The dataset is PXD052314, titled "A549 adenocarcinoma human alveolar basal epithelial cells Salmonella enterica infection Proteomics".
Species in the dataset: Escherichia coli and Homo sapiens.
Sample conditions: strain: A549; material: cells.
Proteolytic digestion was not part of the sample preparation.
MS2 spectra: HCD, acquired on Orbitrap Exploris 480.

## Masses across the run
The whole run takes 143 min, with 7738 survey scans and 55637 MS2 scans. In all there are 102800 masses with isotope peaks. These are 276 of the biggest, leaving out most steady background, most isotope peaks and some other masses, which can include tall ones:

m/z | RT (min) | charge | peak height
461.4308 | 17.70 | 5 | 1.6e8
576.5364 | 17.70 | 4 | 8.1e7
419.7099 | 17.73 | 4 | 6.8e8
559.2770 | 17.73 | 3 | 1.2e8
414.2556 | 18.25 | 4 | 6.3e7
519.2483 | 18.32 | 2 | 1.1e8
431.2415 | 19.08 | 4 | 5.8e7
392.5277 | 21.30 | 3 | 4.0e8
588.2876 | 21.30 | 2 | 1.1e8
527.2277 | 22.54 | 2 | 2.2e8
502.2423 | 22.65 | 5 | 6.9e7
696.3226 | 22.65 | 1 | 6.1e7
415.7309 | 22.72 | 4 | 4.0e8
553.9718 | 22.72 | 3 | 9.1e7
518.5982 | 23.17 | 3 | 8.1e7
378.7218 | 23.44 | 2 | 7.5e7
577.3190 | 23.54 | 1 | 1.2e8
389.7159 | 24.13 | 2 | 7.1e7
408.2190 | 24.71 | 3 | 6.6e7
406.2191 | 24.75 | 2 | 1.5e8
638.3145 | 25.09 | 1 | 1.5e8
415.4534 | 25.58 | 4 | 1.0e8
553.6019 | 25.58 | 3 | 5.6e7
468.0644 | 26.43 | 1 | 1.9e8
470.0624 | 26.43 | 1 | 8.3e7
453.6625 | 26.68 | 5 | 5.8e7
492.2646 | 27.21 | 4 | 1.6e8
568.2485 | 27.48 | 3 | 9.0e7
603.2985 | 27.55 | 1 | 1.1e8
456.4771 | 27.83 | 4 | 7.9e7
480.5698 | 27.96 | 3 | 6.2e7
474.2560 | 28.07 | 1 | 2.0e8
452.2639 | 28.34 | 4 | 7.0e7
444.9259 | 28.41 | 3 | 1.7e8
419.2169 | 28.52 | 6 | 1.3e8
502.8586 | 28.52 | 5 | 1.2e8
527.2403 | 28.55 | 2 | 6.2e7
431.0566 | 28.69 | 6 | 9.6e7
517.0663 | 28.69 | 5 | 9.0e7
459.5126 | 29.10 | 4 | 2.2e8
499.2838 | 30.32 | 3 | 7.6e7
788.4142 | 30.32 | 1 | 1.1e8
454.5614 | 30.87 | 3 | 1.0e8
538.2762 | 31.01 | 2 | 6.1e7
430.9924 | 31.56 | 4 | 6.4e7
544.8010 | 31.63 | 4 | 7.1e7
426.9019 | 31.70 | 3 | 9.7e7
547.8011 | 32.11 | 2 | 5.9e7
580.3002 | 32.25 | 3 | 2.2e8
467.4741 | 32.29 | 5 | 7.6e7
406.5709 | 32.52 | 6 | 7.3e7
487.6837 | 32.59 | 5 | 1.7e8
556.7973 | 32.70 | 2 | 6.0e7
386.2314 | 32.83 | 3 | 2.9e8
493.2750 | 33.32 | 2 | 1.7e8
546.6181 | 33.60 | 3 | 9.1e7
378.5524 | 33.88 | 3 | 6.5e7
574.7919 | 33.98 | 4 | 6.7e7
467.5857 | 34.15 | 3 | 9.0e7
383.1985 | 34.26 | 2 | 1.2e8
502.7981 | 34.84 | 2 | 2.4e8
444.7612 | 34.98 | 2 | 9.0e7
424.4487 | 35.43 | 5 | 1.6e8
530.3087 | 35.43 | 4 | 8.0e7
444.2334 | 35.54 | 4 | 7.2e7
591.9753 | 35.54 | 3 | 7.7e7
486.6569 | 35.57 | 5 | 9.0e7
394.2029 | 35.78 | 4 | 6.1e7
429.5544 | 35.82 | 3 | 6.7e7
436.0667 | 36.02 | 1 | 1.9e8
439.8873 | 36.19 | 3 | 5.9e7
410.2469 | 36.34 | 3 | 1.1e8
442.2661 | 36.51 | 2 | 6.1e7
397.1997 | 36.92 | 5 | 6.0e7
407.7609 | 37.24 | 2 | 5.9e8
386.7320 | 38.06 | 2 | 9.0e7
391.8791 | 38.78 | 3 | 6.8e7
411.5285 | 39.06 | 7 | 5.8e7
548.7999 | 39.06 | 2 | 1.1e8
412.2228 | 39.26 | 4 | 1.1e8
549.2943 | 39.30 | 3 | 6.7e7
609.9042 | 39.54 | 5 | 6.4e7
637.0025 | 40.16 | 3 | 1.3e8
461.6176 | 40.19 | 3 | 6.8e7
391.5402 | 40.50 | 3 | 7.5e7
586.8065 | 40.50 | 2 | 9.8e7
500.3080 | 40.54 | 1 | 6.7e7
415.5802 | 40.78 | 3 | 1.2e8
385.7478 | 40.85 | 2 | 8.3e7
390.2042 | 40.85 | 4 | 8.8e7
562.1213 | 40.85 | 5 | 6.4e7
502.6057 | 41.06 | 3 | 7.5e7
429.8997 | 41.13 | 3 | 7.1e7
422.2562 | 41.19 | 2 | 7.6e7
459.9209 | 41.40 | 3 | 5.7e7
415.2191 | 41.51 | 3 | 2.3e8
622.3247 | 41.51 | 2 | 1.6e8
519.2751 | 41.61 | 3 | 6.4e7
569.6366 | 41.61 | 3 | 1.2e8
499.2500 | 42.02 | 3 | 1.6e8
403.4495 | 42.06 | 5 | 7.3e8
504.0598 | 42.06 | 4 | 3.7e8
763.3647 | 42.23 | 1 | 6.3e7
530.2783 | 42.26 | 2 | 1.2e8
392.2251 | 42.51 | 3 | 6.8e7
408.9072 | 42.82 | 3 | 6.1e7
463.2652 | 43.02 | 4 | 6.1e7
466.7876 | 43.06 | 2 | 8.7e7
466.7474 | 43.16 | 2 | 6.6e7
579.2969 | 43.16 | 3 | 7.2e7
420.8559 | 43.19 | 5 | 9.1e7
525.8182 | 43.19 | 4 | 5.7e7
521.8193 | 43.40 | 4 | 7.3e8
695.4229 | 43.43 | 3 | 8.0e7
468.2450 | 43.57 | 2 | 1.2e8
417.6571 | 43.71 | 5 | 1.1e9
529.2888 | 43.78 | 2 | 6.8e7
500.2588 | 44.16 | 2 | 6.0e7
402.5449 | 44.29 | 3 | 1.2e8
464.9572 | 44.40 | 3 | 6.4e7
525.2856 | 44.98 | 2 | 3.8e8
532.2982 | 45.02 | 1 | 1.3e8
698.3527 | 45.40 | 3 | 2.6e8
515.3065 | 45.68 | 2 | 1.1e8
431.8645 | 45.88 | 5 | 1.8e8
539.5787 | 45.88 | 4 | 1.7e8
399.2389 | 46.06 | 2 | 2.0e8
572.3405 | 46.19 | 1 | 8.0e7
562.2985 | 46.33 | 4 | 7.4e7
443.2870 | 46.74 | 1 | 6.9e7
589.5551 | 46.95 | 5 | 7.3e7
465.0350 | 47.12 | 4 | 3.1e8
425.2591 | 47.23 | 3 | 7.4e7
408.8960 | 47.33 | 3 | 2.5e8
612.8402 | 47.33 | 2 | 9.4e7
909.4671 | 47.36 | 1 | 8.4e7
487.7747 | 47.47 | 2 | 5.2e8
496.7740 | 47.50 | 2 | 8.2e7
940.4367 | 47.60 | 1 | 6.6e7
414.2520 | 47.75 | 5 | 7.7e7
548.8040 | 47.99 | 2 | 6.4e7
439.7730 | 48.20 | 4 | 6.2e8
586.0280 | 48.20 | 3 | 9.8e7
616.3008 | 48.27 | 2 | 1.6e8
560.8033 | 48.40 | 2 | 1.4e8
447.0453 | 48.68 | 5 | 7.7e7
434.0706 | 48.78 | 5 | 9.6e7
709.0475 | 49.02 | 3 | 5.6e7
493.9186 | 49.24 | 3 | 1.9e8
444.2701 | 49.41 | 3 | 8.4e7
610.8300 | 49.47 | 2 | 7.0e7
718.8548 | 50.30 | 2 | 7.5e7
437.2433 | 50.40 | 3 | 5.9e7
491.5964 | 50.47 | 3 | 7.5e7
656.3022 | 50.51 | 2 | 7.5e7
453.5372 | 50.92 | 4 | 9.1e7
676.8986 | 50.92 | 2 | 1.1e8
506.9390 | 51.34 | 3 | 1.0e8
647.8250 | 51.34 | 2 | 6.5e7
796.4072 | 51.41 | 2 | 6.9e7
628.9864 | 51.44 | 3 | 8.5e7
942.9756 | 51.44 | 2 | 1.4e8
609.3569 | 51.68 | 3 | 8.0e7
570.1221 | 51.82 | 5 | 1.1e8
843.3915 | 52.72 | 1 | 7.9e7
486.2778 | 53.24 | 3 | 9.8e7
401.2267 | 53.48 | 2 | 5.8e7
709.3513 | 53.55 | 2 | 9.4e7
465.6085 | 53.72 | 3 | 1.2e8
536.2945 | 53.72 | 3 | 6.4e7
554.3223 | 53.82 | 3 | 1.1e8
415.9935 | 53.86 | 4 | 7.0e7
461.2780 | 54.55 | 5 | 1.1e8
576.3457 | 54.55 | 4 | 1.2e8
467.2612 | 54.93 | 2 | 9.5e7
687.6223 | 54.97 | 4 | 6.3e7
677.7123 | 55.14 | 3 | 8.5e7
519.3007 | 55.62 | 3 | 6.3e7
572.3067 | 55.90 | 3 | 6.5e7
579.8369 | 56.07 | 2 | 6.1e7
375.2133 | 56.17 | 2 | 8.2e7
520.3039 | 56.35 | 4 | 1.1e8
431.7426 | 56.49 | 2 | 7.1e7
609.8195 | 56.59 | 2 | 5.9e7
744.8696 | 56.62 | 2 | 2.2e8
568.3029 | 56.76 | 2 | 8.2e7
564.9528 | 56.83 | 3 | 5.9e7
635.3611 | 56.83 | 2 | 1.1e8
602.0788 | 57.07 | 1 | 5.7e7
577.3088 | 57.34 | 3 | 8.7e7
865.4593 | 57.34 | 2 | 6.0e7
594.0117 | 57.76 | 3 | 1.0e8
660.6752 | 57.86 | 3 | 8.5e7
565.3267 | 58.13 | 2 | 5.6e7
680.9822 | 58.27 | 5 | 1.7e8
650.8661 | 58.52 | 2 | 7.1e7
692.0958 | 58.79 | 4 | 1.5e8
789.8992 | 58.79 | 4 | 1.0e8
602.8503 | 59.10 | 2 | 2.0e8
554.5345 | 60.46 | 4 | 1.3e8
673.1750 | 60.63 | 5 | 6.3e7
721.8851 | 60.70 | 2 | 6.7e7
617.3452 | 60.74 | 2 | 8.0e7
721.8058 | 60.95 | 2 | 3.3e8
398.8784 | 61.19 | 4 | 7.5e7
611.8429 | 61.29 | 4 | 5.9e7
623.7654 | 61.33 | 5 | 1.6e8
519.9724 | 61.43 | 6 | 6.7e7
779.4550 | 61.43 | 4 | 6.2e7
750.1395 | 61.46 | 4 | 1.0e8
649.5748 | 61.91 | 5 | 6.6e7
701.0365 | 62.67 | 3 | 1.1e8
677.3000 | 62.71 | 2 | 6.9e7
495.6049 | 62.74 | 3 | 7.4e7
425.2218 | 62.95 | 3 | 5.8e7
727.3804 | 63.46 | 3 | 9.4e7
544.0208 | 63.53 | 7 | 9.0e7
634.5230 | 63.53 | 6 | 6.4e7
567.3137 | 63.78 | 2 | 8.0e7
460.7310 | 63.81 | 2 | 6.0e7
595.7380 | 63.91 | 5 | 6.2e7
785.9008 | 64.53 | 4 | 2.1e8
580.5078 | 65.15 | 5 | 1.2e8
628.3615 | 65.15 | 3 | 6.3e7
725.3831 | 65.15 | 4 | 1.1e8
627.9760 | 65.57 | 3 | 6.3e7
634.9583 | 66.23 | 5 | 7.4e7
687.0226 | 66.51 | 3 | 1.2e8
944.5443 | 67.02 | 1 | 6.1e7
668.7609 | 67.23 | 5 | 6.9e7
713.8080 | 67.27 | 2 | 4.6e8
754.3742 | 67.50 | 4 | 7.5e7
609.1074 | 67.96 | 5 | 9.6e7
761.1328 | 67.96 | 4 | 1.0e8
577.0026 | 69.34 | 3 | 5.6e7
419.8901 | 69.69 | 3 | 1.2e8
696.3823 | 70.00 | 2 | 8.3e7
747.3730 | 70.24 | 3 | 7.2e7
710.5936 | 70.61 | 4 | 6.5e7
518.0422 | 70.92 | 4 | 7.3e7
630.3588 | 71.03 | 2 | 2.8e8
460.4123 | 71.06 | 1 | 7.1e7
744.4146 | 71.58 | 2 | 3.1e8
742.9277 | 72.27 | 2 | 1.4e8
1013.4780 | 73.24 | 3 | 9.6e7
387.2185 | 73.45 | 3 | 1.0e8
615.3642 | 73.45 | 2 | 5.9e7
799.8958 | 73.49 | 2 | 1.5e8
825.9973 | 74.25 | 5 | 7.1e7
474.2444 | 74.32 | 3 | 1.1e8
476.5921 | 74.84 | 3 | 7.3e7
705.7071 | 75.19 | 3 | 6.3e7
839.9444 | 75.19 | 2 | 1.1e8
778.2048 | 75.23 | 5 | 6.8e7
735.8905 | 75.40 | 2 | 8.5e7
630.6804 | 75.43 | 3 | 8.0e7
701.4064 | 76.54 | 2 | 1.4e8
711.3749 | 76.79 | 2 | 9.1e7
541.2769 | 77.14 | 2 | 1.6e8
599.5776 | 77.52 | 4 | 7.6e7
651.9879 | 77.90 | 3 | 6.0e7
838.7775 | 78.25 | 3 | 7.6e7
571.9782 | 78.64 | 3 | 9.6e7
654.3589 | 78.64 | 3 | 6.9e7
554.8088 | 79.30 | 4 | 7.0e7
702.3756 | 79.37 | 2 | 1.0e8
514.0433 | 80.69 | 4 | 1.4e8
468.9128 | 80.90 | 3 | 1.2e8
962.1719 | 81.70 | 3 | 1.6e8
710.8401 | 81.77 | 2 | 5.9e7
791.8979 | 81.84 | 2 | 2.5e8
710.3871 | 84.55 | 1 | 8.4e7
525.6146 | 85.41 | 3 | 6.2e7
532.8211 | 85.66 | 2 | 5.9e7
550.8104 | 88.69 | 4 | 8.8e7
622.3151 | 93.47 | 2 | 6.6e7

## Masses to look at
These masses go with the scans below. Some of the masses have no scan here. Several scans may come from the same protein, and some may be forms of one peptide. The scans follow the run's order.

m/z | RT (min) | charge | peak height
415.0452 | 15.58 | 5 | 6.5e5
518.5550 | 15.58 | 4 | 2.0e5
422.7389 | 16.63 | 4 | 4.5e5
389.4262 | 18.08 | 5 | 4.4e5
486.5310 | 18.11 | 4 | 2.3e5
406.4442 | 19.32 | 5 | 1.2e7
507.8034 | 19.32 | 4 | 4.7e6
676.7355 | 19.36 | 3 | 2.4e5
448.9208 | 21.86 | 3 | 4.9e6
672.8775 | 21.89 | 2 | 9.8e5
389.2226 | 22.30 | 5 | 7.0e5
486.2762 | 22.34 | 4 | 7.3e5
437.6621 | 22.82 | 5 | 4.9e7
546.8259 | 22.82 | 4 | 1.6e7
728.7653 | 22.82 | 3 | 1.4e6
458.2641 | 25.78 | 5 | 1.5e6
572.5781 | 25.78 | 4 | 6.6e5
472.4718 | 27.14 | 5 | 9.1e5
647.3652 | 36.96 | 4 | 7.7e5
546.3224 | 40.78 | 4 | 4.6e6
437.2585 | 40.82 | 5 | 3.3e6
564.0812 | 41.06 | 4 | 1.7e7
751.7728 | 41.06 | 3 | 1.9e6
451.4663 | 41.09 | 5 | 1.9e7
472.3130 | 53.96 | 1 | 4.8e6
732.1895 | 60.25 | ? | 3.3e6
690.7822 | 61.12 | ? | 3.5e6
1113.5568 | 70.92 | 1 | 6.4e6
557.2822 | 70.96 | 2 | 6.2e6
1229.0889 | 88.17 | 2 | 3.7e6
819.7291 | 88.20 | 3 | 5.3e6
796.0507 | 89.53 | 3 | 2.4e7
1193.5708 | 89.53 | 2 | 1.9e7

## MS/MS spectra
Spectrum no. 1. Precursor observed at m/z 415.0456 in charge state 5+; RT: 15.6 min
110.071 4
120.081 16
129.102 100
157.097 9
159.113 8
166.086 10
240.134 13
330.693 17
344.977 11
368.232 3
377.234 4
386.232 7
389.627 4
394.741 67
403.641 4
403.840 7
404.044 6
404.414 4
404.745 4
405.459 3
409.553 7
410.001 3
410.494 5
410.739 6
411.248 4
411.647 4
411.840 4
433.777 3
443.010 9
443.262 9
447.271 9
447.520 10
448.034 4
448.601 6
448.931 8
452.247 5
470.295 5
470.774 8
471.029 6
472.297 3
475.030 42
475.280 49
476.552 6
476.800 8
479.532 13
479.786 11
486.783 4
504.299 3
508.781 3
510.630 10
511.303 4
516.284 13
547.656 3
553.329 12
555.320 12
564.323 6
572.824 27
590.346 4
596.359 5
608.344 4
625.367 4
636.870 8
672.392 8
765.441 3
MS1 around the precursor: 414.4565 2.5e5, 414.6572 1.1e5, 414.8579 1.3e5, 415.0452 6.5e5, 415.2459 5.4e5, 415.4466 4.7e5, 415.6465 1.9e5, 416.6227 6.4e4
Best match: GVEKKSVAKLQDERTVRK
Probability: 99%
Runners-up: none
Annotation: a2 (129.102), b2 (157.097), y6-NH3(2+) (386.232), y6(2+) (394.741), y17(5+) (403.641), y17(5+) iso1 (403.840), y17(5+) iso2 (404.044), y11(3+) (448.601), y13(3+) (510.630), y8(2+) (516.284), y14(3+) (553.329), y9(2+) (572.824), y10(2+) (636.870), y11(2+) (672.392), y13(2+) (765.441)

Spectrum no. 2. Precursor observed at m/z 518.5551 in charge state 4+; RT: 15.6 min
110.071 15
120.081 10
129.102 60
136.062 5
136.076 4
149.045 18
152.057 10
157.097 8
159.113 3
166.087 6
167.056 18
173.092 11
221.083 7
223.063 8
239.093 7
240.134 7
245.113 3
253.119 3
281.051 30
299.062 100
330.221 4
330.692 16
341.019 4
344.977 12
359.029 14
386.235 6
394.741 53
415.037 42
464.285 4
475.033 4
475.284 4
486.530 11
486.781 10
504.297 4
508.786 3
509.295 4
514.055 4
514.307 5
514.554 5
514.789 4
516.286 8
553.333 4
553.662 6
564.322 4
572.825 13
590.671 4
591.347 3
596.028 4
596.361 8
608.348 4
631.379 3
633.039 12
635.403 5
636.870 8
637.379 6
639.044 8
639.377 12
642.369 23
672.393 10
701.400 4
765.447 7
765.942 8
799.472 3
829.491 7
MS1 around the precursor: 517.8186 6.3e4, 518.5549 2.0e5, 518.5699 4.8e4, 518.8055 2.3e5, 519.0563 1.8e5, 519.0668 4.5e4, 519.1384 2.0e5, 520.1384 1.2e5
Same neutral mass as scan 1, in a different charge state and at about the same time. Recurring here: that scan's b2, y6(2+), y8(2+), y9(2+), y10(2+), y11(2+), y13(2+) and y14(3+).
Best match: GVEKKSVAKLQDERTVRK
Probability: 99%
Runners-up: none
Annotation: a2 (129.102), b2 (157.097), y5(2+) (330.221), y6-NH3(2+) (386.235), y6(2+) (394.741), b9(2+) (464.285), precursor-H2O(4+) (514.055), precursor-NH3(4+) (514.307), precursor-NH3(4+) iso1 (514.554), y8(2+) (516.286), y14(3+) (553.333), y14(3+) iso1 (553.662), y9-NH3(2+) (564.322), y9(2+) (572.825), y15(3+) (596.028), y15(3+) iso1 (596.361), y10(2+) (636.870), y16(3+) (639.044), y16(3+) iso1 (639.377), b12(2+) (642.369), y11(2+) (672.393), y13(2+) (765.447), y13(2+) iso1 (765.942), b8 (799.472), y14(2+) (829.491)

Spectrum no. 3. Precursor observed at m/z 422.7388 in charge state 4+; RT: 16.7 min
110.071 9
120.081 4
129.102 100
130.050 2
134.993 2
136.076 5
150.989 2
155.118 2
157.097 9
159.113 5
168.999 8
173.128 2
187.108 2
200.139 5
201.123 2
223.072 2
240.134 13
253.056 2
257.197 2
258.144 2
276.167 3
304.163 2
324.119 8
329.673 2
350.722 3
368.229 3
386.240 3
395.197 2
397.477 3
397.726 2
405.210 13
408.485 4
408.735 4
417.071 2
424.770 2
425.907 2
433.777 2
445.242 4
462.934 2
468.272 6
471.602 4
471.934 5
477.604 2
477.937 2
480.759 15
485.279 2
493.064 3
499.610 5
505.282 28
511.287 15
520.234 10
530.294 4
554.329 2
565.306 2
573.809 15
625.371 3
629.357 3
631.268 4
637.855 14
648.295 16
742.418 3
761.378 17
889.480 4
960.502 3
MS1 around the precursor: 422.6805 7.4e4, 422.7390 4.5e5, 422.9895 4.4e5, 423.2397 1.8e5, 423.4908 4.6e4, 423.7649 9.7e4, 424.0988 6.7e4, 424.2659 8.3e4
Relative to scan 2, this peptide measures about 383.27 Da lighter. Shared peaks include that scan's b2. Moved by the same mass, divided by the ion's charge: scan 2's y10(2+) to 445.242 (y7(2+) here), y11(2+) to 480.759 (y8(2+) here), y13(2+) to 573.809 (y10(2+) here), y14(2+) to 637.855 (y11(2+) here), y15(3+) to 468.272 (y12(3+) here).
Best match: GVEKKSVAKLQDERT
Probability: 99%
Runners-up: none
Annotation: a2 (129.102), b2 (157.097), int(SV-CO) (159.113), int(SV) (187.108), int(AK) (200.139), int(KK) (257.197), a3 (258.144), y2 (276.167), int(EKK-H2O) (368.229), int(EKK) (386.240), y3 (405.210), y14(4+) (408.485), y14(4+) iso1 (408.735), y7(2+) (445.242), y12(3+) (468.272), b13(3+) (471.602), b13(3+) iso1 (471.934), y8(2+) (480.759), y13(3+) (511.287), y4 (520.234), y9(2+) (530.294), y10(2+) (573.809), b6 (629.357), y5-NH3 (631.268), y11(2+) (637.855), y5 (648.295), y6 (761.378), y7 (889.480), y8 (960.502)

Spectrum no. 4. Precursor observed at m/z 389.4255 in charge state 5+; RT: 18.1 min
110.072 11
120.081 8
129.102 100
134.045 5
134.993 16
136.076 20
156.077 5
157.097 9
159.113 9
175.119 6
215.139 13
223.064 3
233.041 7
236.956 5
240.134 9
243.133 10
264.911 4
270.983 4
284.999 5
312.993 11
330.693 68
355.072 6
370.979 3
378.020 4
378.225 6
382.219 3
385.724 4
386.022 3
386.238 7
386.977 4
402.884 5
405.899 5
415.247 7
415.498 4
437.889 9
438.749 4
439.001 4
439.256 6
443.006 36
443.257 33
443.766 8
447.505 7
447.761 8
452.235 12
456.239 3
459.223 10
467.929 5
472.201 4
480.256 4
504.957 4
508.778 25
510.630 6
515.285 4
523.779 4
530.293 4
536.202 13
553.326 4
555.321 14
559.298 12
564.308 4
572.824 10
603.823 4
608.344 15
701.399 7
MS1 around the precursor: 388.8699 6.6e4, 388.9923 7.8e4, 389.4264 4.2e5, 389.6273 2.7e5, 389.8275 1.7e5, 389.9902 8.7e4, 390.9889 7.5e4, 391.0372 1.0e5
Compared with scan 2, this peptide measures about 128.10 Da lighter. Shared peaks include that scan's b2. Moved by the same mass, divided by the ion's charge: scan 2's y6(2+) to 330.693 (y5(2+) here), y8(2+) to 452.235 (y7(2+) here), y9(2+) to 508.778 (y8(2+) here), y10(2+) to 572.824 (y9(2+) here), y11(2+) to 608.344 (y10(2+) here).
Best match: GVEKKSVAKLQDERTVR
Probability: 99%
Runners-up: none
Annotation: a2 (129.102), b2 (157.097), y1 (175.119), y5(2+) (330.693), y16(5+) (378.020), y16(5+) iso1 (378.225), y9(3+) (382.219), precursor-NH3(5+) (386.022), int(EKK) (386.238), y10(3+) (405.899), y7(2+) (452.235), y12(3+) (467.929), y8(2+) (508.778), y13(3+) (510.630), y14(3+) (553.326), y9-NH3(2+) (564.308), y9(2+) (572.824), y10(2+) (608.344), y12(2+) (701.399)

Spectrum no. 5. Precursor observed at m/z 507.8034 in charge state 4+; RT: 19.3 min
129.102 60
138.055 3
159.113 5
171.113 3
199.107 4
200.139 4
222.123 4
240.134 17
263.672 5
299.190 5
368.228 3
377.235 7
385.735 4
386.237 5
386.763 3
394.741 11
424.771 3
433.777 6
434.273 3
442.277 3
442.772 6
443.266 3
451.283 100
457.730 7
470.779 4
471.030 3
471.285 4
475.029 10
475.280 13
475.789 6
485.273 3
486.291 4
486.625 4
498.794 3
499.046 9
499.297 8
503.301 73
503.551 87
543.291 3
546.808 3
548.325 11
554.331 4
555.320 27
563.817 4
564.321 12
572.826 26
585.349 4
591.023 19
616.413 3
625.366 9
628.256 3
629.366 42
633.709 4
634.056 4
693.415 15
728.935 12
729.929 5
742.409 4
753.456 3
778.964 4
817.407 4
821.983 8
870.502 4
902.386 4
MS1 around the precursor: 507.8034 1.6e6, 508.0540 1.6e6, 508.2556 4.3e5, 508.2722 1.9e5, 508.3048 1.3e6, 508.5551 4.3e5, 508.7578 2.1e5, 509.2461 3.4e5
Best match: EKKSVAKLQDERTVRKI
Probability: 99%
Runners-up: none
Annotation: int(VA) (171.113), y3-NH3(2+) (200.139), b2-H2O (240.134), b3-H2O (368.228), b7-H2O(2+) (377.235), b3 (386.237), y6(2+) (386.763), b8-H2O(2+) (433.777), b8-NH3(2+) (434.273), y7-H2O(2+) (442.277), y7-NH3(2+) (442.772), y7(2+) (451.283), int(KLQD) (485.273), y12(3+) (486.291), y12(3+) iso1 (486.625), precursor-H2O(4+) (503.301), precursor-NH3(4+) (503.551), y14(3+) (548.325), b5-H2O (554.331), y9-H2O(2+) (563.817), b10(2+) (564.321), y9(2+) (572.826), y15(3+) (591.023), y5 (616.413), b6-H2O (625.366), y10(2+) (629.366), y11(2+) (693.415), y12(2+) (728.935), b7-H2O (753.456), y14(2+) (821.983)

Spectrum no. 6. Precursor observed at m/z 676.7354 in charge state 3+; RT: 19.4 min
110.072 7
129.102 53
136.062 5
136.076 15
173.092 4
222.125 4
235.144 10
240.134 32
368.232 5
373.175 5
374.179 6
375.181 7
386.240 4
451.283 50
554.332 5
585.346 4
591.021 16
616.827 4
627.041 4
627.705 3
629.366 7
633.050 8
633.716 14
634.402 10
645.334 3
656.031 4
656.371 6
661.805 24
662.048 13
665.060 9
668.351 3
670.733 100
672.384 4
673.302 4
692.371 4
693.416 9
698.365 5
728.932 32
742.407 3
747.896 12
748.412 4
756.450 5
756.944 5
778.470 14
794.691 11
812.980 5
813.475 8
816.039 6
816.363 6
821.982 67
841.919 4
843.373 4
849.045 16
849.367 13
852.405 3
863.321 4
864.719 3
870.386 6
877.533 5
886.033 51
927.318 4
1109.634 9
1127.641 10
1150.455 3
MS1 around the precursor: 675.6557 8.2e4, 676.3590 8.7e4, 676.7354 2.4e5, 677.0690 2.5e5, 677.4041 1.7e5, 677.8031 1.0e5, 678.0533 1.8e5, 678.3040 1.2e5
Same neutral mass as scan 5, in a different charge state and at about the same time. The peaks in common include scan 5's b3, y7(2+), y10(2+), y11(2+), y12(2+), y14(2+) and y15(3+).
Best match: EKKSVAKLQDERTVRKI
Probability: 90%
Runners-up: none
Annotation: b2-H2O (240.134), b3-H2O (368.232), b3 (386.240), y7(2+) (451.283), b5-H2O (554.332), y15(3+) (591.021), y10(2+) (629.366), precursor-H2O(3+) (670.733), y11(2+) (693.416), y12(2+) (728.932), b13-H2O(2+) (748.412), y13(2+) (778.470), y14-H2O(2+) (812.980), y14-NH3(2+) (813.475), y14(2+) (821.982), y15(2+) (886.033), b10-H2O (1109.634), b10 (1127.641)

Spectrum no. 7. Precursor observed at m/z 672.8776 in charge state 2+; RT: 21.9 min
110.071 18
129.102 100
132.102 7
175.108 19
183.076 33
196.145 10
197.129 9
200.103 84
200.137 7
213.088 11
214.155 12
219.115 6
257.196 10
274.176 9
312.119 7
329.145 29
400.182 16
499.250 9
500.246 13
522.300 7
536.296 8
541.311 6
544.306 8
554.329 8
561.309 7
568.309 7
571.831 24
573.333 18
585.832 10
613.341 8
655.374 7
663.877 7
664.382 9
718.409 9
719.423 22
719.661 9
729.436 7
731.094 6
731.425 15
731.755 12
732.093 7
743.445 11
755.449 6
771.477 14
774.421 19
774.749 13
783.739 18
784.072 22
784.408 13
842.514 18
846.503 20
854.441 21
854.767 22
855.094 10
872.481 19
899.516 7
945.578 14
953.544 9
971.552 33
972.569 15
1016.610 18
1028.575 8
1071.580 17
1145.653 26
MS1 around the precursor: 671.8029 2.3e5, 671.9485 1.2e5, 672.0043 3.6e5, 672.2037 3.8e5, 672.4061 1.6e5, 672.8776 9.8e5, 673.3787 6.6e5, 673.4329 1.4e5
Best match: AQEAVKKGSTAVGV
Probability: 99%
Runners-up: none
Annotation: y2 (175.108), b2-NH3 (183.076), b2 (200.103), y3 (274.176), b3-NH3 (312.119), b3 (329.145), b4 (400.182), b5 (499.250), b11(2+) (536.296), y12(2+) (573.333), b12(2+) (585.832), precursor-H2O(2+) (663.877), precursor-H2O(2+) iso1 (664.382), y8 (718.409), b7 (755.449), y9 (846.503), y10 (945.578), y11 (1016.610), b11 (1071.580), y12 (1145.653)

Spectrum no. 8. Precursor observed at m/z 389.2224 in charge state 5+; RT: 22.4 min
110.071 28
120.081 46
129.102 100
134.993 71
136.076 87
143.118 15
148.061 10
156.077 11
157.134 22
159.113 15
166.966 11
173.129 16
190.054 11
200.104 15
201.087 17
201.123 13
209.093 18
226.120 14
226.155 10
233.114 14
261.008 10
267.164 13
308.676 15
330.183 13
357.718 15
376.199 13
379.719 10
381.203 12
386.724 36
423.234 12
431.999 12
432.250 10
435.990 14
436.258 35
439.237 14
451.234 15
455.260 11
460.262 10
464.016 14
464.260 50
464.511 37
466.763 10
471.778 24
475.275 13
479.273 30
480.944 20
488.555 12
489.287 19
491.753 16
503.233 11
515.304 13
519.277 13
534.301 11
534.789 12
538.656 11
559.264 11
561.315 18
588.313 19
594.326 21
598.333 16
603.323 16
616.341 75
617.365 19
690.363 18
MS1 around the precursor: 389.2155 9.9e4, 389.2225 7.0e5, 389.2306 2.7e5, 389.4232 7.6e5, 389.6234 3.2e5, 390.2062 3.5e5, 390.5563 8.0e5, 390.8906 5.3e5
Best match: AQEAVKKGSTAVGVRGRDI
Probability: 90%
Runners-up: none
Annotation: b2 (200.104), y5(2+) (308.676), y7(2+) (386.724), y8(2+) (436.258), y9(2+) (471.778), y16(3+) (538.656), y12(2+) (594.326), y5-H2O (598.333), y5 (616.341)

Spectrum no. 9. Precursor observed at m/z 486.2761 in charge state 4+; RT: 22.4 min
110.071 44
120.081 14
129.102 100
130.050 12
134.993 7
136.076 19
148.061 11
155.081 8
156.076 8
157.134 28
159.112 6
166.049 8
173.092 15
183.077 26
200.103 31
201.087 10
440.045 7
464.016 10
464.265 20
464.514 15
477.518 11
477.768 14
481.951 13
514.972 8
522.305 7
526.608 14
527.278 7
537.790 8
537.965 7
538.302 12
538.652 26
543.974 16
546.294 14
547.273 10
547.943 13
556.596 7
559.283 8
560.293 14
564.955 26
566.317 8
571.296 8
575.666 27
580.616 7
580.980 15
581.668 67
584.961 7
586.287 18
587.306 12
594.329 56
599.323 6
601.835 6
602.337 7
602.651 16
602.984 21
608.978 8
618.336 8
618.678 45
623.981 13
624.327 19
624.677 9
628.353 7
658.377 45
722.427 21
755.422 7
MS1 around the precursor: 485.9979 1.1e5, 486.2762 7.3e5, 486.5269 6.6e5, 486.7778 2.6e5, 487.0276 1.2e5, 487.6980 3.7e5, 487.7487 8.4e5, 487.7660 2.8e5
The same neutral mass as scan 8, in a different charge state and at about the same time. The peaks in common include scan 8's b2, y12(2+) and y16(3+).
Best match: AQEAVKKGSTAVGVRGRDI
Probability: 90%
Runners-up: none
Annotation: b2-NH3 (183.077), b2 (200.103), y14(3+) (481.951), y15(3+) (514.972), y10(2+) (522.305), y16(3+) (538.652), y17(3+) (581.668), y12(2+) (594.329), y5-NH3 (599.323), y13(2+) (658.377), y14(2+) (722.427), y7-NH3 (755.422)

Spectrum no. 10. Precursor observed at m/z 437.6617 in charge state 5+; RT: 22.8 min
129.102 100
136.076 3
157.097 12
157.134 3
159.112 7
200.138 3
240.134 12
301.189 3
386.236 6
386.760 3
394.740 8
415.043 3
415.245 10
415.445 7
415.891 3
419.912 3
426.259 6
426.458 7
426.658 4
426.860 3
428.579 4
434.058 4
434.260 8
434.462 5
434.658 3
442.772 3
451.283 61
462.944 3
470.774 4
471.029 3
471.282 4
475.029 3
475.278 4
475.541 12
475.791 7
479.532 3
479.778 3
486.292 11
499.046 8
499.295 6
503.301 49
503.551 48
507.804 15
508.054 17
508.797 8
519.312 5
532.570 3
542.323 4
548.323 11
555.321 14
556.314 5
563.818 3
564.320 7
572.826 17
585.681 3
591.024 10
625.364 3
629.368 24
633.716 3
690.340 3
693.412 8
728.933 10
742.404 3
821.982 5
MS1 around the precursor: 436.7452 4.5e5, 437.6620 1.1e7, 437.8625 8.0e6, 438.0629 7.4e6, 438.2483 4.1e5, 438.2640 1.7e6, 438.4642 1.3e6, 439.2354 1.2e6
Relative to scan 1, this peptide measures about 113.08 Da heavier. Shared peaks include scan 1's b2. Moved by the same mass, divided by the ion's charge: that scan's y6(2+) to 451.283 (y7(2+) here), y8(2+) to 572.826 (y9(2+) here), y10(2+) to 693.412 (y11(2+) here), y11(2+) to 728.933 (y12(2+) here), y11(3+) to 486.292 (y12(3+) here).
Best match: GVEKKSVAKLQDERTVRKI
Probability: 99%
Runners-up: none
Annotation: a2 (129.102), b2 (157.097), y3-NH3(2+) (200.138), y7(3+) (301.189), int(EKK) (386.236), y6(2+) (386.760), y10(3+) (419.912), y18(5+) (426.259), y18(5+) iso1 (426.458), y18(5+) iso2 (426.658), y18(5+) iso3 (426.860), b12(3+) (428.579), precursor-H2O(5+) (434.058), precursor-NH3(5+) (434.260), precursor-NH3(5+) iso1 (434.462), y7-NH3(2+) (442.772), y7(2+) (451.283), y12(3+) (486.292), y8(2+) (508.797), y13(3+) (519.312), b5 (542.323), y14(3+) (548.323), y9-H2O(2+) (563.818), y9-NH3(2+) (564.320), y9(2+) (572.826), y15(3+) (591.024), b6 (629.368), y16(3+) (633.716), y11(2+) (693.412), y12(2+) (728.933), y14(2+) (821.982)

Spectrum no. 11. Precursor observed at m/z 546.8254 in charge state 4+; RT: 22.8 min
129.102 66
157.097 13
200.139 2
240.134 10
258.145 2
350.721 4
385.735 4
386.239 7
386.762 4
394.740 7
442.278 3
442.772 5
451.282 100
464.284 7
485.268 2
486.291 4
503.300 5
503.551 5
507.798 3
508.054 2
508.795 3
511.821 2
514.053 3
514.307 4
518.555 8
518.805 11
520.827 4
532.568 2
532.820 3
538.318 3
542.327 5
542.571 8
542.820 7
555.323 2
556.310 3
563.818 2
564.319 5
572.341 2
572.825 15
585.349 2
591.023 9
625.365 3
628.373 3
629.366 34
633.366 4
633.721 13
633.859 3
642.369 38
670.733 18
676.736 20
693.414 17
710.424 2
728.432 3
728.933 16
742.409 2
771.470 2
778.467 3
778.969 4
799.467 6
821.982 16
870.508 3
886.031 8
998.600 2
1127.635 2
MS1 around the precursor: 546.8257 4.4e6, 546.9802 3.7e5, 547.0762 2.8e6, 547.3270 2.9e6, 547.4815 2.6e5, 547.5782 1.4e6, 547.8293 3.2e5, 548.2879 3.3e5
Same neutral mass as scan 10, in a different charge state and at about the same time. Recurring here: that scan's y8(2+), y9(2+), y11(2+), y12(2+), y12(3+), y14(2+), y15(3+) and y16(3+).
Best match: GVEKKSVAKLQDERTVRKI
Probability: 99%
Runners-up: none
Annotation: a2 (129.102), b2 (157.097), y3-NH3(2+) (200.139), a3 (258.145), int(EKK) (386.239), y6(2+) (386.762), y7-H2O(2+) (442.278), y7-NH3(2+) (442.772), y7(2+) (451.282), b9(2+) (464.284), int(KLQD) (485.268), y12(3+) (486.291), y8(2+) (508.795), b10-H2O(2+) (511.821), b10(2+) (520.827), y18(4+) (532.568), y18(4+) iso1 (532.820), b5 (542.327), precursor-NH3(4+) (542.571), precursor-NH3(4+) iso1 (542.820), y9-H2O(2+) (563.818), y9(2+) (572.825), y15(3+) (591.023), b6 (629.366), b12-H2O(2+) (633.366), y16(3+) (633.721), b12-NH3(2+) (633.859), b12(2+) (642.369), y17(3+) (676.736), y11(2+) (693.414), b7-H2O (710.424), b7 (728.432), y12(2+) (728.933), a8 (771.470), y13(2+) (778.467), y13(2+) iso1 (778.969), b8 (799.467), y14(2+) (821.982), y15(2+) (886.031)

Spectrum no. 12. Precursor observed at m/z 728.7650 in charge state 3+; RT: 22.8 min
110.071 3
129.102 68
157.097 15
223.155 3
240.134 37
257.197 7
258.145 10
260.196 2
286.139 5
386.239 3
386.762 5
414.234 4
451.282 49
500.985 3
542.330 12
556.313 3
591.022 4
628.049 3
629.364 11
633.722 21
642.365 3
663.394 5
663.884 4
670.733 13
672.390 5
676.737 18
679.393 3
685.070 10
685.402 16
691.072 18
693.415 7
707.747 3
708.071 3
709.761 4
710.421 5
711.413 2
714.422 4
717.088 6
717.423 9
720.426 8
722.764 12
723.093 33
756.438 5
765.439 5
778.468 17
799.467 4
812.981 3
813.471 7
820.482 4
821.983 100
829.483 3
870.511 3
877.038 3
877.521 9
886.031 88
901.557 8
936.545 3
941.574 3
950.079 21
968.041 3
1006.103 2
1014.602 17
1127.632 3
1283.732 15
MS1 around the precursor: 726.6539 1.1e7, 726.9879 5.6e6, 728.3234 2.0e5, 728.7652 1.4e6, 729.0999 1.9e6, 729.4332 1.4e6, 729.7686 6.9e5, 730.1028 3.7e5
Same neutral mass as scan 11, in a different charge state and at about the same time. Recurring here: that scan's y6(2+), y7(2+), y11(2+), y13(2+), y14(2+), y15(2+), y16(3+) and y17(3+).
Best match: GVEKKSVAKLQDERTVRKI
Probability: 99%
Runners-up: none
Annotation: a2 (129.102), b2 (157.097), int(KK) (257.197), a3 (258.145), y2 (260.196), b3 (286.139), a4 (386.239), y6(2+) (386.762), b4 (414.234), y7(2+) (451.282), b5 (542.330), b6 (629.364), y16(3+) (633.722), b12(2+) (642.365), y17(3+) (676.737), y11(2+) (693.415), y18(3+) (709.761), b7-H2O (710.421), y12-NH3(2+) (720.426), precursor-H2O(3+) (722.764), precursor-NH3(3+) (723.093), y13(2+) (778.468), b8 (799.467), y14-H2O(2+) (812.981), y14-NH3(2+) (813.471), y14(2+) (821.983), y15-NH3(2+) (877.521), y15(2+) (886.031), y7 (901.557), y16-NH3(2+) (941.574), y16(2+) (950.079), y17(2+) (1014.602), b12 (1283.732)

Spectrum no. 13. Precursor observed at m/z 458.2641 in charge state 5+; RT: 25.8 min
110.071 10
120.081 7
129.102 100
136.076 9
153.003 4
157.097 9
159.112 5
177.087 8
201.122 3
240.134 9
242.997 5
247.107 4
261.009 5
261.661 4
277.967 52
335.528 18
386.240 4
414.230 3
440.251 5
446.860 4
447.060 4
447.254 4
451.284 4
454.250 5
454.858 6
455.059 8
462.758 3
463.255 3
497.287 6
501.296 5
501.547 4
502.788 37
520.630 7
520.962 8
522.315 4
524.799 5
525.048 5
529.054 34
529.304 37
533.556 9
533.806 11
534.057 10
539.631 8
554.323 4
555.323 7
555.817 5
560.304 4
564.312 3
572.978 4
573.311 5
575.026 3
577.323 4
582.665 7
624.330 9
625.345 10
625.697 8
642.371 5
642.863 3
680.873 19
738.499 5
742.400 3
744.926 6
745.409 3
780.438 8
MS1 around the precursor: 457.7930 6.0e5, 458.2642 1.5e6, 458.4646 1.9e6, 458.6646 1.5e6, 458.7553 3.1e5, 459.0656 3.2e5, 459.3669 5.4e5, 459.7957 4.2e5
Compared with scan 12, this peptide measures about 103.01 Da heavier. Shared peaks include that scan's b2, b4 and b12(2+). Moved by the same mass, divided by the ion's charge: scan 12's y7(2+) to 502.788 (y8(2+) here), y11(2+) to 744.926 (y12(2+) here).
Best match: GVEKKSVAKLQDERTVRKIC
Probability: 90%
Runners-up: none
Annotation: a2 (129.102), b2 (157.097), y8(3+) (335.528), a4 (386.240), b4 (414.230), y19(5+) (446.860), y19(5+) iso1 (447.060), y11(3+) (454.250), precursor-NH3(5+) (454.858), precursor-NH3(5+) iso1 (455.059), y4-H2O (501.296), y8(2+) (502.788), y13(3+) (520.630), y13(3+) iso1 (520.962), y9(2+) (560.304), y15(3+) (582.665), y10(2+) (624.330), b12(2+) (642.371), y11(2+) (680.873), y12(2+) (744.926), y13(2+) (780.438)

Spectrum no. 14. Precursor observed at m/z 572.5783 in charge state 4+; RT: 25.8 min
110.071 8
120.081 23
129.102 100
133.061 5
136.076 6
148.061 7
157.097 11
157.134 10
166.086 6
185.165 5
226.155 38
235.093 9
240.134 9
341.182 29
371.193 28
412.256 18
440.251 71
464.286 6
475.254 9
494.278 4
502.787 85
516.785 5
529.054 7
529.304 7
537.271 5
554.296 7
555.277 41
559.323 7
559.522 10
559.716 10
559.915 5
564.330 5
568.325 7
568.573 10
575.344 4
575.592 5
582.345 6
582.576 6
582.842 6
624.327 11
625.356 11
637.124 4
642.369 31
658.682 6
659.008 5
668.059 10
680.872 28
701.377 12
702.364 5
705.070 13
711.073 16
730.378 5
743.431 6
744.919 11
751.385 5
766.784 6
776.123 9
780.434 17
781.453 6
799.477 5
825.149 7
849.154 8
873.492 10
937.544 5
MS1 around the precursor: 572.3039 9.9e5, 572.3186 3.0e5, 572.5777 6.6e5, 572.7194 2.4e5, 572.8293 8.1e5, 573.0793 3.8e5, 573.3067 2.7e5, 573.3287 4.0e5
Same neutral mass as scan 13, in a different charge state and at about the same time. Shared peaks include scan 13's b2, b12(2+), y8(2+), y10(2+), y11(2+), y12(2+) and y13(2+).
Best match: GVEKKSVAKLQDERTVRKIC
Probability: 90%
Runners-up: none
Annotation: a2 (129.102), b2 (157.097), b9(2+) (464.286), y8-NH3(2+) (494.278), y8(2+) (502.787), precursor-NH3(4+) (568.325), precursor-NH3(4+) iso1 (568.573), y10(2+) (624.327), y16(3+) (625.356), b12(2+) (642.369), y17(3+) (668.059), y11(2+) (680.872), y18(3+) (711.073), y12(2+) (744.919), y13(2+) (780.434), b8-H2O (781.453), b8 (799.477), y15(2+) (873.492), y16(2+) (937.544)

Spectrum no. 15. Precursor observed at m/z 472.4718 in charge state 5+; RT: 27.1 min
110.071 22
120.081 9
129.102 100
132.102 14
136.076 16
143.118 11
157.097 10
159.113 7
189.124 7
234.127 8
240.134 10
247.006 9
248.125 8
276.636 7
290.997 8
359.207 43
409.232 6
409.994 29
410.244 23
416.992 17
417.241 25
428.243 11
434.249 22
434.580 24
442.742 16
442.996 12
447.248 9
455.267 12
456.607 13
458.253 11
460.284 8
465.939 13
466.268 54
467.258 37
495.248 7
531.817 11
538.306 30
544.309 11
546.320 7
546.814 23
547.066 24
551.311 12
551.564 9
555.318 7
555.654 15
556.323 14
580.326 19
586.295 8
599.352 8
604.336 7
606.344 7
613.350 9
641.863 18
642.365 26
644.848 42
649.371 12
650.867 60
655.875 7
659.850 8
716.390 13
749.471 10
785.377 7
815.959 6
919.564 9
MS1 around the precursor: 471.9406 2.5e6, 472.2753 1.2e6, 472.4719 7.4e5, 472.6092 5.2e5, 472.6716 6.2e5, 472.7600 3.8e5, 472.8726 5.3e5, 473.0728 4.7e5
Relative to scan 13, the neutral mass is about 71.04 Da heavier. Shared peaks include scan 13's b2 and b12(2+). Moved by the same mass, divided by the ion's charge: scan 13's y8(2+) to 538.306 (y9(2+) here), y8(3+) to 359.207 (y9(3+) here), y10(2+) to 659.850 (y11(2+) here), y11(2+) to 716.390 (y12(2+) here), y13(2+) to 815.959 (y14(2+) here).
Best match: GVEKKSVAKLQDERTVRKICA
Probability: 90%
Runners-up: none
Annotation: a2 (129.102), b2 (157.097), y9(3+) (359.207), y4 (434.249), y9(2+) (538.306), y14(3+) (544.309), y16(3+) (606.344), b12(2+) (642.365), y11(2+) (659.850), y12(2+) (716.390), y14(2+) (815.959)

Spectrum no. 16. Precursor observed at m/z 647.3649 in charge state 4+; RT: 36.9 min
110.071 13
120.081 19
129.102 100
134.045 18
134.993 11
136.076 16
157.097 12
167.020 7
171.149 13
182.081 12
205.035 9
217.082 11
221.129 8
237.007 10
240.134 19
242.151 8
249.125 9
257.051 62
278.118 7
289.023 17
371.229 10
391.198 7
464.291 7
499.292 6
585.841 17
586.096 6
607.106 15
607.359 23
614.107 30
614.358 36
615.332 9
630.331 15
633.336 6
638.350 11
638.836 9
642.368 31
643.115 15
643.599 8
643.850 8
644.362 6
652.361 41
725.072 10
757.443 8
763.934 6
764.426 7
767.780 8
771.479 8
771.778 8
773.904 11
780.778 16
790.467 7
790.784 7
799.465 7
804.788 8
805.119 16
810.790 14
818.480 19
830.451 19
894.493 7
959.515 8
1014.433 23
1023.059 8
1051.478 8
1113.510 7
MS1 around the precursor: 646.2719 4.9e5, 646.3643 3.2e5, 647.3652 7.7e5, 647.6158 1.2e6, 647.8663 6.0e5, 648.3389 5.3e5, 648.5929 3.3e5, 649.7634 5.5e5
Compared with scan 15, this peptide measures about 228.11 Da heavier. Recurring here: that scan's b2 and b12(2+). Shifted by that mass, divided by the ion's charge: that scan's y9(2+) to 652.361 (y11(2+) here), y11(2+) to 773.904 (y13(2+) here), y12(2+) to 830.451 (y14(2+) here).
Best match: GVEKKSVAKLQDERTVRKICALD
Probability: 90%
Runners-up: none
Annotation: a2 (129.102), y1 (134.045), b2 (157.097), b9(2+) (464.291), b12(2+) (642.368), precursor-NH3(4+) (643.115), y11-NH3(2+) (643.850), y11(2+) (652.361), y19(3+) (725.072), y20(3+) (767.780), y13(2+) (773.904), b21(3+) (780.778), b8 (799.465), y21(3+) (810.790), b22(3+) (818.480), y14(2+) (830.451), y15(2+) (894.493), y18(2+) (1023.059)

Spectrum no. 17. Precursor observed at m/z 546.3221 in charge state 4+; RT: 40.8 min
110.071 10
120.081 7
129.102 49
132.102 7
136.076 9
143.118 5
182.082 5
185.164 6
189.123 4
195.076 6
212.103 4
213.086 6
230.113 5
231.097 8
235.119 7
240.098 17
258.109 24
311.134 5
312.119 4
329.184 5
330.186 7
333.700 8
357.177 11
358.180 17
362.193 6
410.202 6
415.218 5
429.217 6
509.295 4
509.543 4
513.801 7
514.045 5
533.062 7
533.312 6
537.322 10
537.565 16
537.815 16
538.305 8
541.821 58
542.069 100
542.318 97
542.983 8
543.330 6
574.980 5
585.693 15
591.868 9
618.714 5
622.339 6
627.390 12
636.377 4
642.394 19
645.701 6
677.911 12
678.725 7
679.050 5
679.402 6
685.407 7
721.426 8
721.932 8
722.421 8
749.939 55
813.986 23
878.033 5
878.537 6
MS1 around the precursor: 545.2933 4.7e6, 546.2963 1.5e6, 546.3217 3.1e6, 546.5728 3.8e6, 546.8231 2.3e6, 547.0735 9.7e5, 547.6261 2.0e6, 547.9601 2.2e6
Best match: QEAVKKGSTAVGVRGRDIVVL
Probability: 99%
Runners-up: none
Annotation: y1 (132.102), a2 (230.113), b2-H2O (240.098), b2 (258.109), b3-H2O (311.134), b3-NH3 (312.119), int(TAVG) (329.184), b6-H2O(2+) (333.700), b4-H2O (410.202), precursor-H2O(4+) (541.821), precursor-NH3(4+) (542.069), b16(3+) (542.318), y17(3+) (585.693), y11(2+) (591.868), y18(3+) (618.714), y12(2+) (627.390), y19(3+) (642.394), y13(2+) (677.911), y20(3+) (685.407), y14(2+) (721.426), y14(2+) iso1 (721.932), y15(2+) (749.939), y16(2+) (813.986), y17(2+) (878.033), y17(2+) iso1 (878.537)

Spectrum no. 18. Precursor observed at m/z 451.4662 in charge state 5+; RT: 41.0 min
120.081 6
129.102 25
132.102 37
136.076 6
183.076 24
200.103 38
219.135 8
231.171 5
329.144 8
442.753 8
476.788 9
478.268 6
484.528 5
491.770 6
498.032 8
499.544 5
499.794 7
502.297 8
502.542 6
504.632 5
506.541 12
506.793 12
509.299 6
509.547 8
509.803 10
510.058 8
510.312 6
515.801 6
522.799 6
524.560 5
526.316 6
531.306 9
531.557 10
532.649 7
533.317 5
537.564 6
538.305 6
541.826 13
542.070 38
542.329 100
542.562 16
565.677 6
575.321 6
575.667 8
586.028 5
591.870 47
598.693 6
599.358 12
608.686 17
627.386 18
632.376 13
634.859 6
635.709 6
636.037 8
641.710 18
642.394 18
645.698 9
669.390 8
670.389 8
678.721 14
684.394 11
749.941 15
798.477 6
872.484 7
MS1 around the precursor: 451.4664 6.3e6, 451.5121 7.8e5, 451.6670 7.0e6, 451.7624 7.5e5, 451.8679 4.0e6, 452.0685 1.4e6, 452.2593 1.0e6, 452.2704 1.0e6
Relative to scan 17, the neutral mass is about 71.04 Da heavier. Recurring here: scan 17's y1, y11(2+), y12(2+), y15(2+) and y19(3+). Moved by the same mass: scan 17's b2 to 329.144 (b3 here).
Best match: AQEAVKKGSTAVGVRGRDIVVL
Probability: 90%
Runners-up: none
Annotation: y1 (132.102), b2-NH3 (183.076), b2 (200.103), y2 (231.171), b3 (329.144), b10-H2O(2+) (491.770), y10(2+) (542.329), y11(2+) (591.870), y12(2+) (627.386), y19(3+) (642.394), y13-NH3(2+) (669.390), y15(2+) (749.941)

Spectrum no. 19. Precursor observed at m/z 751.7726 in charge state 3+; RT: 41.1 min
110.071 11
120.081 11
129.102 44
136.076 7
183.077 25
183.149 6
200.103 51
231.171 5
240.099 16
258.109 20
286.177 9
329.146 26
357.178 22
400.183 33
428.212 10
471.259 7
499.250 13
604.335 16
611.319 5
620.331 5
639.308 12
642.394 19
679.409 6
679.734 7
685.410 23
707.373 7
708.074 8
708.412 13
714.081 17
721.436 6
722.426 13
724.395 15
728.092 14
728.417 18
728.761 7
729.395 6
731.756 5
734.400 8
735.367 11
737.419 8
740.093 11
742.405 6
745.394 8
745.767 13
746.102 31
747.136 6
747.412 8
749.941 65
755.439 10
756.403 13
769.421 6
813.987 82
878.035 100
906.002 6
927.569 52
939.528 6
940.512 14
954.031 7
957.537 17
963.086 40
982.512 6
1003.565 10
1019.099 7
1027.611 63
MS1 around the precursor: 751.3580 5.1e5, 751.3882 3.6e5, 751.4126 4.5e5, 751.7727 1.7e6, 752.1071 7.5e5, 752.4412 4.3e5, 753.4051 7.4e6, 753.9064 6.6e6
Same neutral mass as scan 18, in a different charge state and at about the same time. The peaks in common include that scan's b2, b3, y2, y15(2+) and y19(3+).
Best match: AQEAVKKGSTAVGVRGRDIVVL
Probability: 90%
Runners-up: none
Annotation: b2-NH3 (183.077), b2 (200.103), y2 (231.171), int(QE-H2O) (240.099), int(QE) (258.109), b3 (329.146), b4 (400.183), int(QEAV) (428.212), a5 (471.259), b5 (499.250), y19(3+) (642.394), y20(3+) (685.410), y14(2+) (721.436), y21(3+) (728.092), precursor-H2O(3+) (745.767), precursor-NH3(3+) (746.102), y15(2+) (749.941), b7 (755.439), y16(2+) (813.987), y17(2+) (878.035), b18(2+) (906.002), y8 (927.569), b19-NH3(2+) (954.031), y19(2+) (963.086), b20-NH3(2+) (1003.565), y20-NH3(2+) (1019.099), y20(2+) (1027.611)

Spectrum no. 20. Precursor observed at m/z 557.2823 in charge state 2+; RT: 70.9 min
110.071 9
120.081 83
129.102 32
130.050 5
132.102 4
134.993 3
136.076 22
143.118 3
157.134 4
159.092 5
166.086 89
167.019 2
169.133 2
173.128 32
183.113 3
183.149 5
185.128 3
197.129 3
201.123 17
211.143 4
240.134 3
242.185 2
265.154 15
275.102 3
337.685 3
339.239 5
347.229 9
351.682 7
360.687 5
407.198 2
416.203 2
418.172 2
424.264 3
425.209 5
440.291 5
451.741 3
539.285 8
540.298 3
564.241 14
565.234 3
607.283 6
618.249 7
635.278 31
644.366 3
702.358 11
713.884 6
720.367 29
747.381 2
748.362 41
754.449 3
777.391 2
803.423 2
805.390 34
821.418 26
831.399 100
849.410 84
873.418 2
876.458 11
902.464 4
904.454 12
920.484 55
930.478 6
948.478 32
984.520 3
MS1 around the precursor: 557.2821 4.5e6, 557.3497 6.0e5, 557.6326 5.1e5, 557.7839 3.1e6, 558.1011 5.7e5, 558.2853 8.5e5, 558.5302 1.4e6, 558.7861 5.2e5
Best match: (ac)-SYDRAITVF
Probability: 95%
Runners-up: none
Annotation: Imm-F (120.081), b1 (130.050), Imm-Y (136.076), int(AI-CO) (157.134), y1 (166.086), int(TV-CO) (173.128), int(TV-H2O) (183.113), int(AI) (185.128), int(TV) (201.123), y2 (265.154), b2-H2O (275.102), b7-H2O(2+) (416.203), b7(2+) (425.209), b4 (564.241), a5 (607.283), b5-NH3 (618.249), b5 (635.278), a6 (720.367), b6 (748.362), a7 (821.418), b7-H2O (831.399), b7 (849.410), a8 (920.484), b8 (948.478), y8 (984.520)

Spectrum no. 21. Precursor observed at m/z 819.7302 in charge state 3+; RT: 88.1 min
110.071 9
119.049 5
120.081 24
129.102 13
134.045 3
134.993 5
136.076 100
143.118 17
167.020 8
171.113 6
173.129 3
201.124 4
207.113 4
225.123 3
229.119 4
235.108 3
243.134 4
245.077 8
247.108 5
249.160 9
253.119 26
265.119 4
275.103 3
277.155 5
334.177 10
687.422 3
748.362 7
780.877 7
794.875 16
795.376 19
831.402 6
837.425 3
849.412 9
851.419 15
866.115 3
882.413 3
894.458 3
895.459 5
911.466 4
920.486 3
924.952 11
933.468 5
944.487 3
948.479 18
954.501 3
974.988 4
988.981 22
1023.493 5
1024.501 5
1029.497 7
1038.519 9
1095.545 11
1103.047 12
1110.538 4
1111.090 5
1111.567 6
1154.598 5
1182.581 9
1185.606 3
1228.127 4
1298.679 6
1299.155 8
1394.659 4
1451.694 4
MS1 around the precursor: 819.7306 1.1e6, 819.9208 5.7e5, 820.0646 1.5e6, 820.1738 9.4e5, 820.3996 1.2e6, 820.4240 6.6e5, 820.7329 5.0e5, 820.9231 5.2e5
Relative to scan 20, the neutral mass is about 1343.62 Da heavier. The peaks in common include that scan's b6, b7 and b8.
Best match: (ac)-SYDRAITVFSPDGHLFQVEYA
Probability: 99%
Runners-up: none
Annotation: Imm-H (110.071), Imm-F (120.081), Imm-Y (136.076), int(TV-CO) (173.129), int(TV) (201.124), int(VE) (229.119), y2-H2O (235.108), y2 (253.119), a2 (265.119), b2-H2O (275.103), int(VFS) (334.177), b6 (748.362), b14(2+) (794.875), b14(2+) iso1 (795.376), b7-H2O (831.402), b7 (849.412), b15(2+) (851.419), a8 (920.486), b16(2+) (924.952), b8 (948.479), b17(2+) (988.981), b18(2+) (1038.519), b9 (1095.545), b19(2+) (1103.047), b10 (1182.581), b12 (1394.659), b13 (1451.694)

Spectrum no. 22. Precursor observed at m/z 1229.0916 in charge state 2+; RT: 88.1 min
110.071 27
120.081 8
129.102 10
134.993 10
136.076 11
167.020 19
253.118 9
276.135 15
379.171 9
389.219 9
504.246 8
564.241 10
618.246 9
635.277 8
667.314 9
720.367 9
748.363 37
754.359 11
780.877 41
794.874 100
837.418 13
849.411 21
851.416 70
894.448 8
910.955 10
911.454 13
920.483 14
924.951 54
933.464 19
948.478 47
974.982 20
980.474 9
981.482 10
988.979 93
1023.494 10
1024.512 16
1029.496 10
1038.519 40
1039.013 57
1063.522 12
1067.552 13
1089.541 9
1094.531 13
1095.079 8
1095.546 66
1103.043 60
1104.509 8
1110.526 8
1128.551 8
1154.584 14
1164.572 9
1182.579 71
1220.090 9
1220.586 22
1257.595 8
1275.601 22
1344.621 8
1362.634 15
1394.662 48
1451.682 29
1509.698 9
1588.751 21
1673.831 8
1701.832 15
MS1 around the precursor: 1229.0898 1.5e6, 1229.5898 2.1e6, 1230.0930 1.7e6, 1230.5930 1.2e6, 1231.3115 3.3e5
The same neutral mass as scan 21, at another charge and at about the same time. The peaks in common include scan 21's b13, b14(2+), b15(2+), b16(2+), b17(2+), b18(2+), b19(2+) and y2.
Best match: (ac)-SYDRAITVFSPDGHLFQVEYA
Probability: 99%
Runners-up: none
Annotation: Imm-H (110.071), Imm-F (120.081), Imm-Y (136.076), y2 (253.118), int(FQ) (276.135), int(LFQ) (389.219), int(FQVE) (504.246), b4 (564.241), b5-NH3 (618.246), b5 (635.277), a6 (720.367), b6 (748.363), b14(2+) (794.874), b7 (849.411), b15(2+) (851.416), a8 (920.483), b16(2+) (924.951), b8 (948.478), b17-NH3(2+) (980.474), b17(2+) (988.979), b18(2+) (1038.519), b18(2+) iso1 (1039.013), y9 (1063.522), a9 (1067.552), b19-NH3(2+) (1094.531), b9 (1095.546), b19(2+) (1103.043), a10 (1154.584), y20(2+) (1164.572), b10 (1182.579), precursor-H2O(2+) (1220.090), precursor-NH3(2+) (1220.586), y11-H2O (1257.595), y11 (1275.601), y12-H2O (1344.621), y12 (1362.634), b12 (1394.662), b13 (1451.682), y13 (1509.698), b14 (1588.751), a15 (1673.831), b15 (1701.832)

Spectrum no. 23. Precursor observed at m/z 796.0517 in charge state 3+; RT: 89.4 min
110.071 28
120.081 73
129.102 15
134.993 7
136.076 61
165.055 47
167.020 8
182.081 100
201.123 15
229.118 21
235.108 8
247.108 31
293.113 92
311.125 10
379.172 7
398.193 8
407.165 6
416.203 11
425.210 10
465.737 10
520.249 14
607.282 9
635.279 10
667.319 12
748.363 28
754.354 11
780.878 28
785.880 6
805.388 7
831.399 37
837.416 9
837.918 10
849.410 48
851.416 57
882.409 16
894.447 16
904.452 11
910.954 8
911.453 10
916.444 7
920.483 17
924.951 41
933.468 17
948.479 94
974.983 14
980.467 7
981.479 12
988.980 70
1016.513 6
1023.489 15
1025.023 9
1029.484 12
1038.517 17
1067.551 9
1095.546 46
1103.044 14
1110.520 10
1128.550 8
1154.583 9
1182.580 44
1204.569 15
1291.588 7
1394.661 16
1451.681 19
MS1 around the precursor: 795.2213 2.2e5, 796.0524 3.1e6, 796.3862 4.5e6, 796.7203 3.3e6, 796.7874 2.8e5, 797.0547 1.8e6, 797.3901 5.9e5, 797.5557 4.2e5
Against scan 22, this peptide measures about 71.04 Da lighter. Shared peaks include that scan's b10, b12, b13, b15(2+), b16(2+), b17(2+), b18(2+) and b19(2+). Shifted by that mass: that scan's y2 to 182.081 (y1 here), y11 to 1204.569 (y10 here), y12 to 1291.588 (y11 here).
Best match: (ac)-SYDRAITVFSPDGHLFQVEY
Probability: 99%
Runners-up: none
Annotation: Imm-H (110.071), Imm-F (120.081), Imm-Y (136.076), y1 (182.081), int(TV) (201.123), int(VE) (229.118), int(FS) (235.108), b2 (293.113), y2 (311.125), int(PDGH) (407.165), b7-H2O(2+) (416.203), b7(2+) (425.210), b8-H2O(2+) (465.737), int(PDGHL) (520.249), a5 (607.282), b5 (635.279), int(PDGHLF) (667.319), b6 (748.363), b7-H2O (831.399), b7 (849.410), b15(2+) (851.416), b16-NH3(2+) (916.444), a8 (920.483), b16(2+) (924.951), b8 (948.479), b17-NH3(2+) (980.467), b17(2+) (988.980), b18(2+) (1038.517), a9 (1067.551), b9 (1095.546), b19(2+) (1103.044), a10 (1154.583), b10 (1182.580), y10 (1204.569), y11 (1291.588), b12 (1394.661), b13 (1451.681)

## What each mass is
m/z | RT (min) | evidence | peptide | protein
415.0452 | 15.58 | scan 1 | GVEKKSVAKLQDERTVRK | PSMA7 (or a close relative)
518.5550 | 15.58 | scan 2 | GVEKKSVAKLQDERTVRK | PSMA7 (or a close relative)
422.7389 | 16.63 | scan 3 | GVEKKSVAKLQDERT | PSMA7 (or a close relative)
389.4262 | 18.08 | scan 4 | GVEKKSVAKLQDERTVR | PSMA7 (or a close relative)
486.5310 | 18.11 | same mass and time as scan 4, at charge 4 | GVEKKSVAKLQDERTVR | PSMA7 (or a close relative)
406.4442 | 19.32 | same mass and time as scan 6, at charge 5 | EKKSVAKLQDERTVRKI | PSMA7 (or a close relative)
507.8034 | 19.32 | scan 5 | EKKSVAKLQDERTVRKI | PSMA7 (or a close relative)
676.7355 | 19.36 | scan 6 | EKKSVAKLQDERTVRKI | PSMA7 (or a close relative)
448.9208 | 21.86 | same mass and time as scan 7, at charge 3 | AQEAVKKGSTAVGV | PSMA7
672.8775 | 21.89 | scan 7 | AQEAVKKGSTAVGV | PSMA7
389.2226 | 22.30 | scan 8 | AQEAVKKGSTAVGVRGRDI | PSMA7
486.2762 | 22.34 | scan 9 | AQEAVKKGSTAVGVRGRDI | PSMA7
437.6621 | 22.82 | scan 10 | GVEKKSVAKLQDERTVRKI | PSMA7 (or a close relative)
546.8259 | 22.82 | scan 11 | GVEKKSVAKLQDERTVRKI | PSMA7 (or a close relative)
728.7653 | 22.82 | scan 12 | GVEKKSVAKLQDERTVRKI | PSMA7 (or a close relative)
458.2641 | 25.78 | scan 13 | GVEKKSVAKLQDERTVRKIC | PSMA7 (or a close relative)
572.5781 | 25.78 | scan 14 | GVEKKSVAKLQDERTVRKIC | PSMA7 (or a close relative)
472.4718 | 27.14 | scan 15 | GVEKKSVAKLQDERTVRKICA | PSMA7 (or a close relative)
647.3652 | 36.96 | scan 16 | GVEKKSVAKLQDERTVRKICALD | PSMA7 (or a close relative)
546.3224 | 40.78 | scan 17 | QEAVKKGSTAVGVRGRDIVVL | PSMA7
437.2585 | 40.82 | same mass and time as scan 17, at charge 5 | QEAVKKGSTAVGVRGRDIVVL | PSMA7
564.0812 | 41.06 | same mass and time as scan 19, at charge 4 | AQEAVKKGSTAVGVRGRDIVVL | PSMA7
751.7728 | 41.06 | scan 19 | AQEAVKKGSTAVGVRGRDIVVL | PSMA7
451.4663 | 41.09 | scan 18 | AQEAVKKGSTAVGVRGRDIVVL | PSMA7
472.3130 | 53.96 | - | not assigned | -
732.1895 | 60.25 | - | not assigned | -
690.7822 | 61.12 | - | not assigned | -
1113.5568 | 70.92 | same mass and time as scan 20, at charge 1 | (ac)-SYDRAITVF | PSMA7
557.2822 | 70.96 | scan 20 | (ac)-SYDRAITVF | PSMA7
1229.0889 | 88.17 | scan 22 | (ac)-SYDRAITVFSPDGHLFQVEYA | PSMA7
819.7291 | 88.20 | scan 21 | (ac)-SYDRAITVFSPDGHLFQVEYA | PSMA7
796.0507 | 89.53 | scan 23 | (ac)-SYDRAITVFSPDGHLFQVEY | PSMA7
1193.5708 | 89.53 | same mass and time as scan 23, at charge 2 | (ac)-SYDRAITVFSPDGHLFQVEY | PSMA7

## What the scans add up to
- Scans 1, 2, 3, 4, 5, 6, 7, 8, 9, 10, 11, 12, 13, 14, 15, 16, 17, 18, 19, 20, 21, 22 and 23: 15 peptides of Proteasome subunit alpha type-7 (PSMA7, O14818). These scans cover residues 2-66 of its 248 residues. 8 of the peptides could also come from a close relative.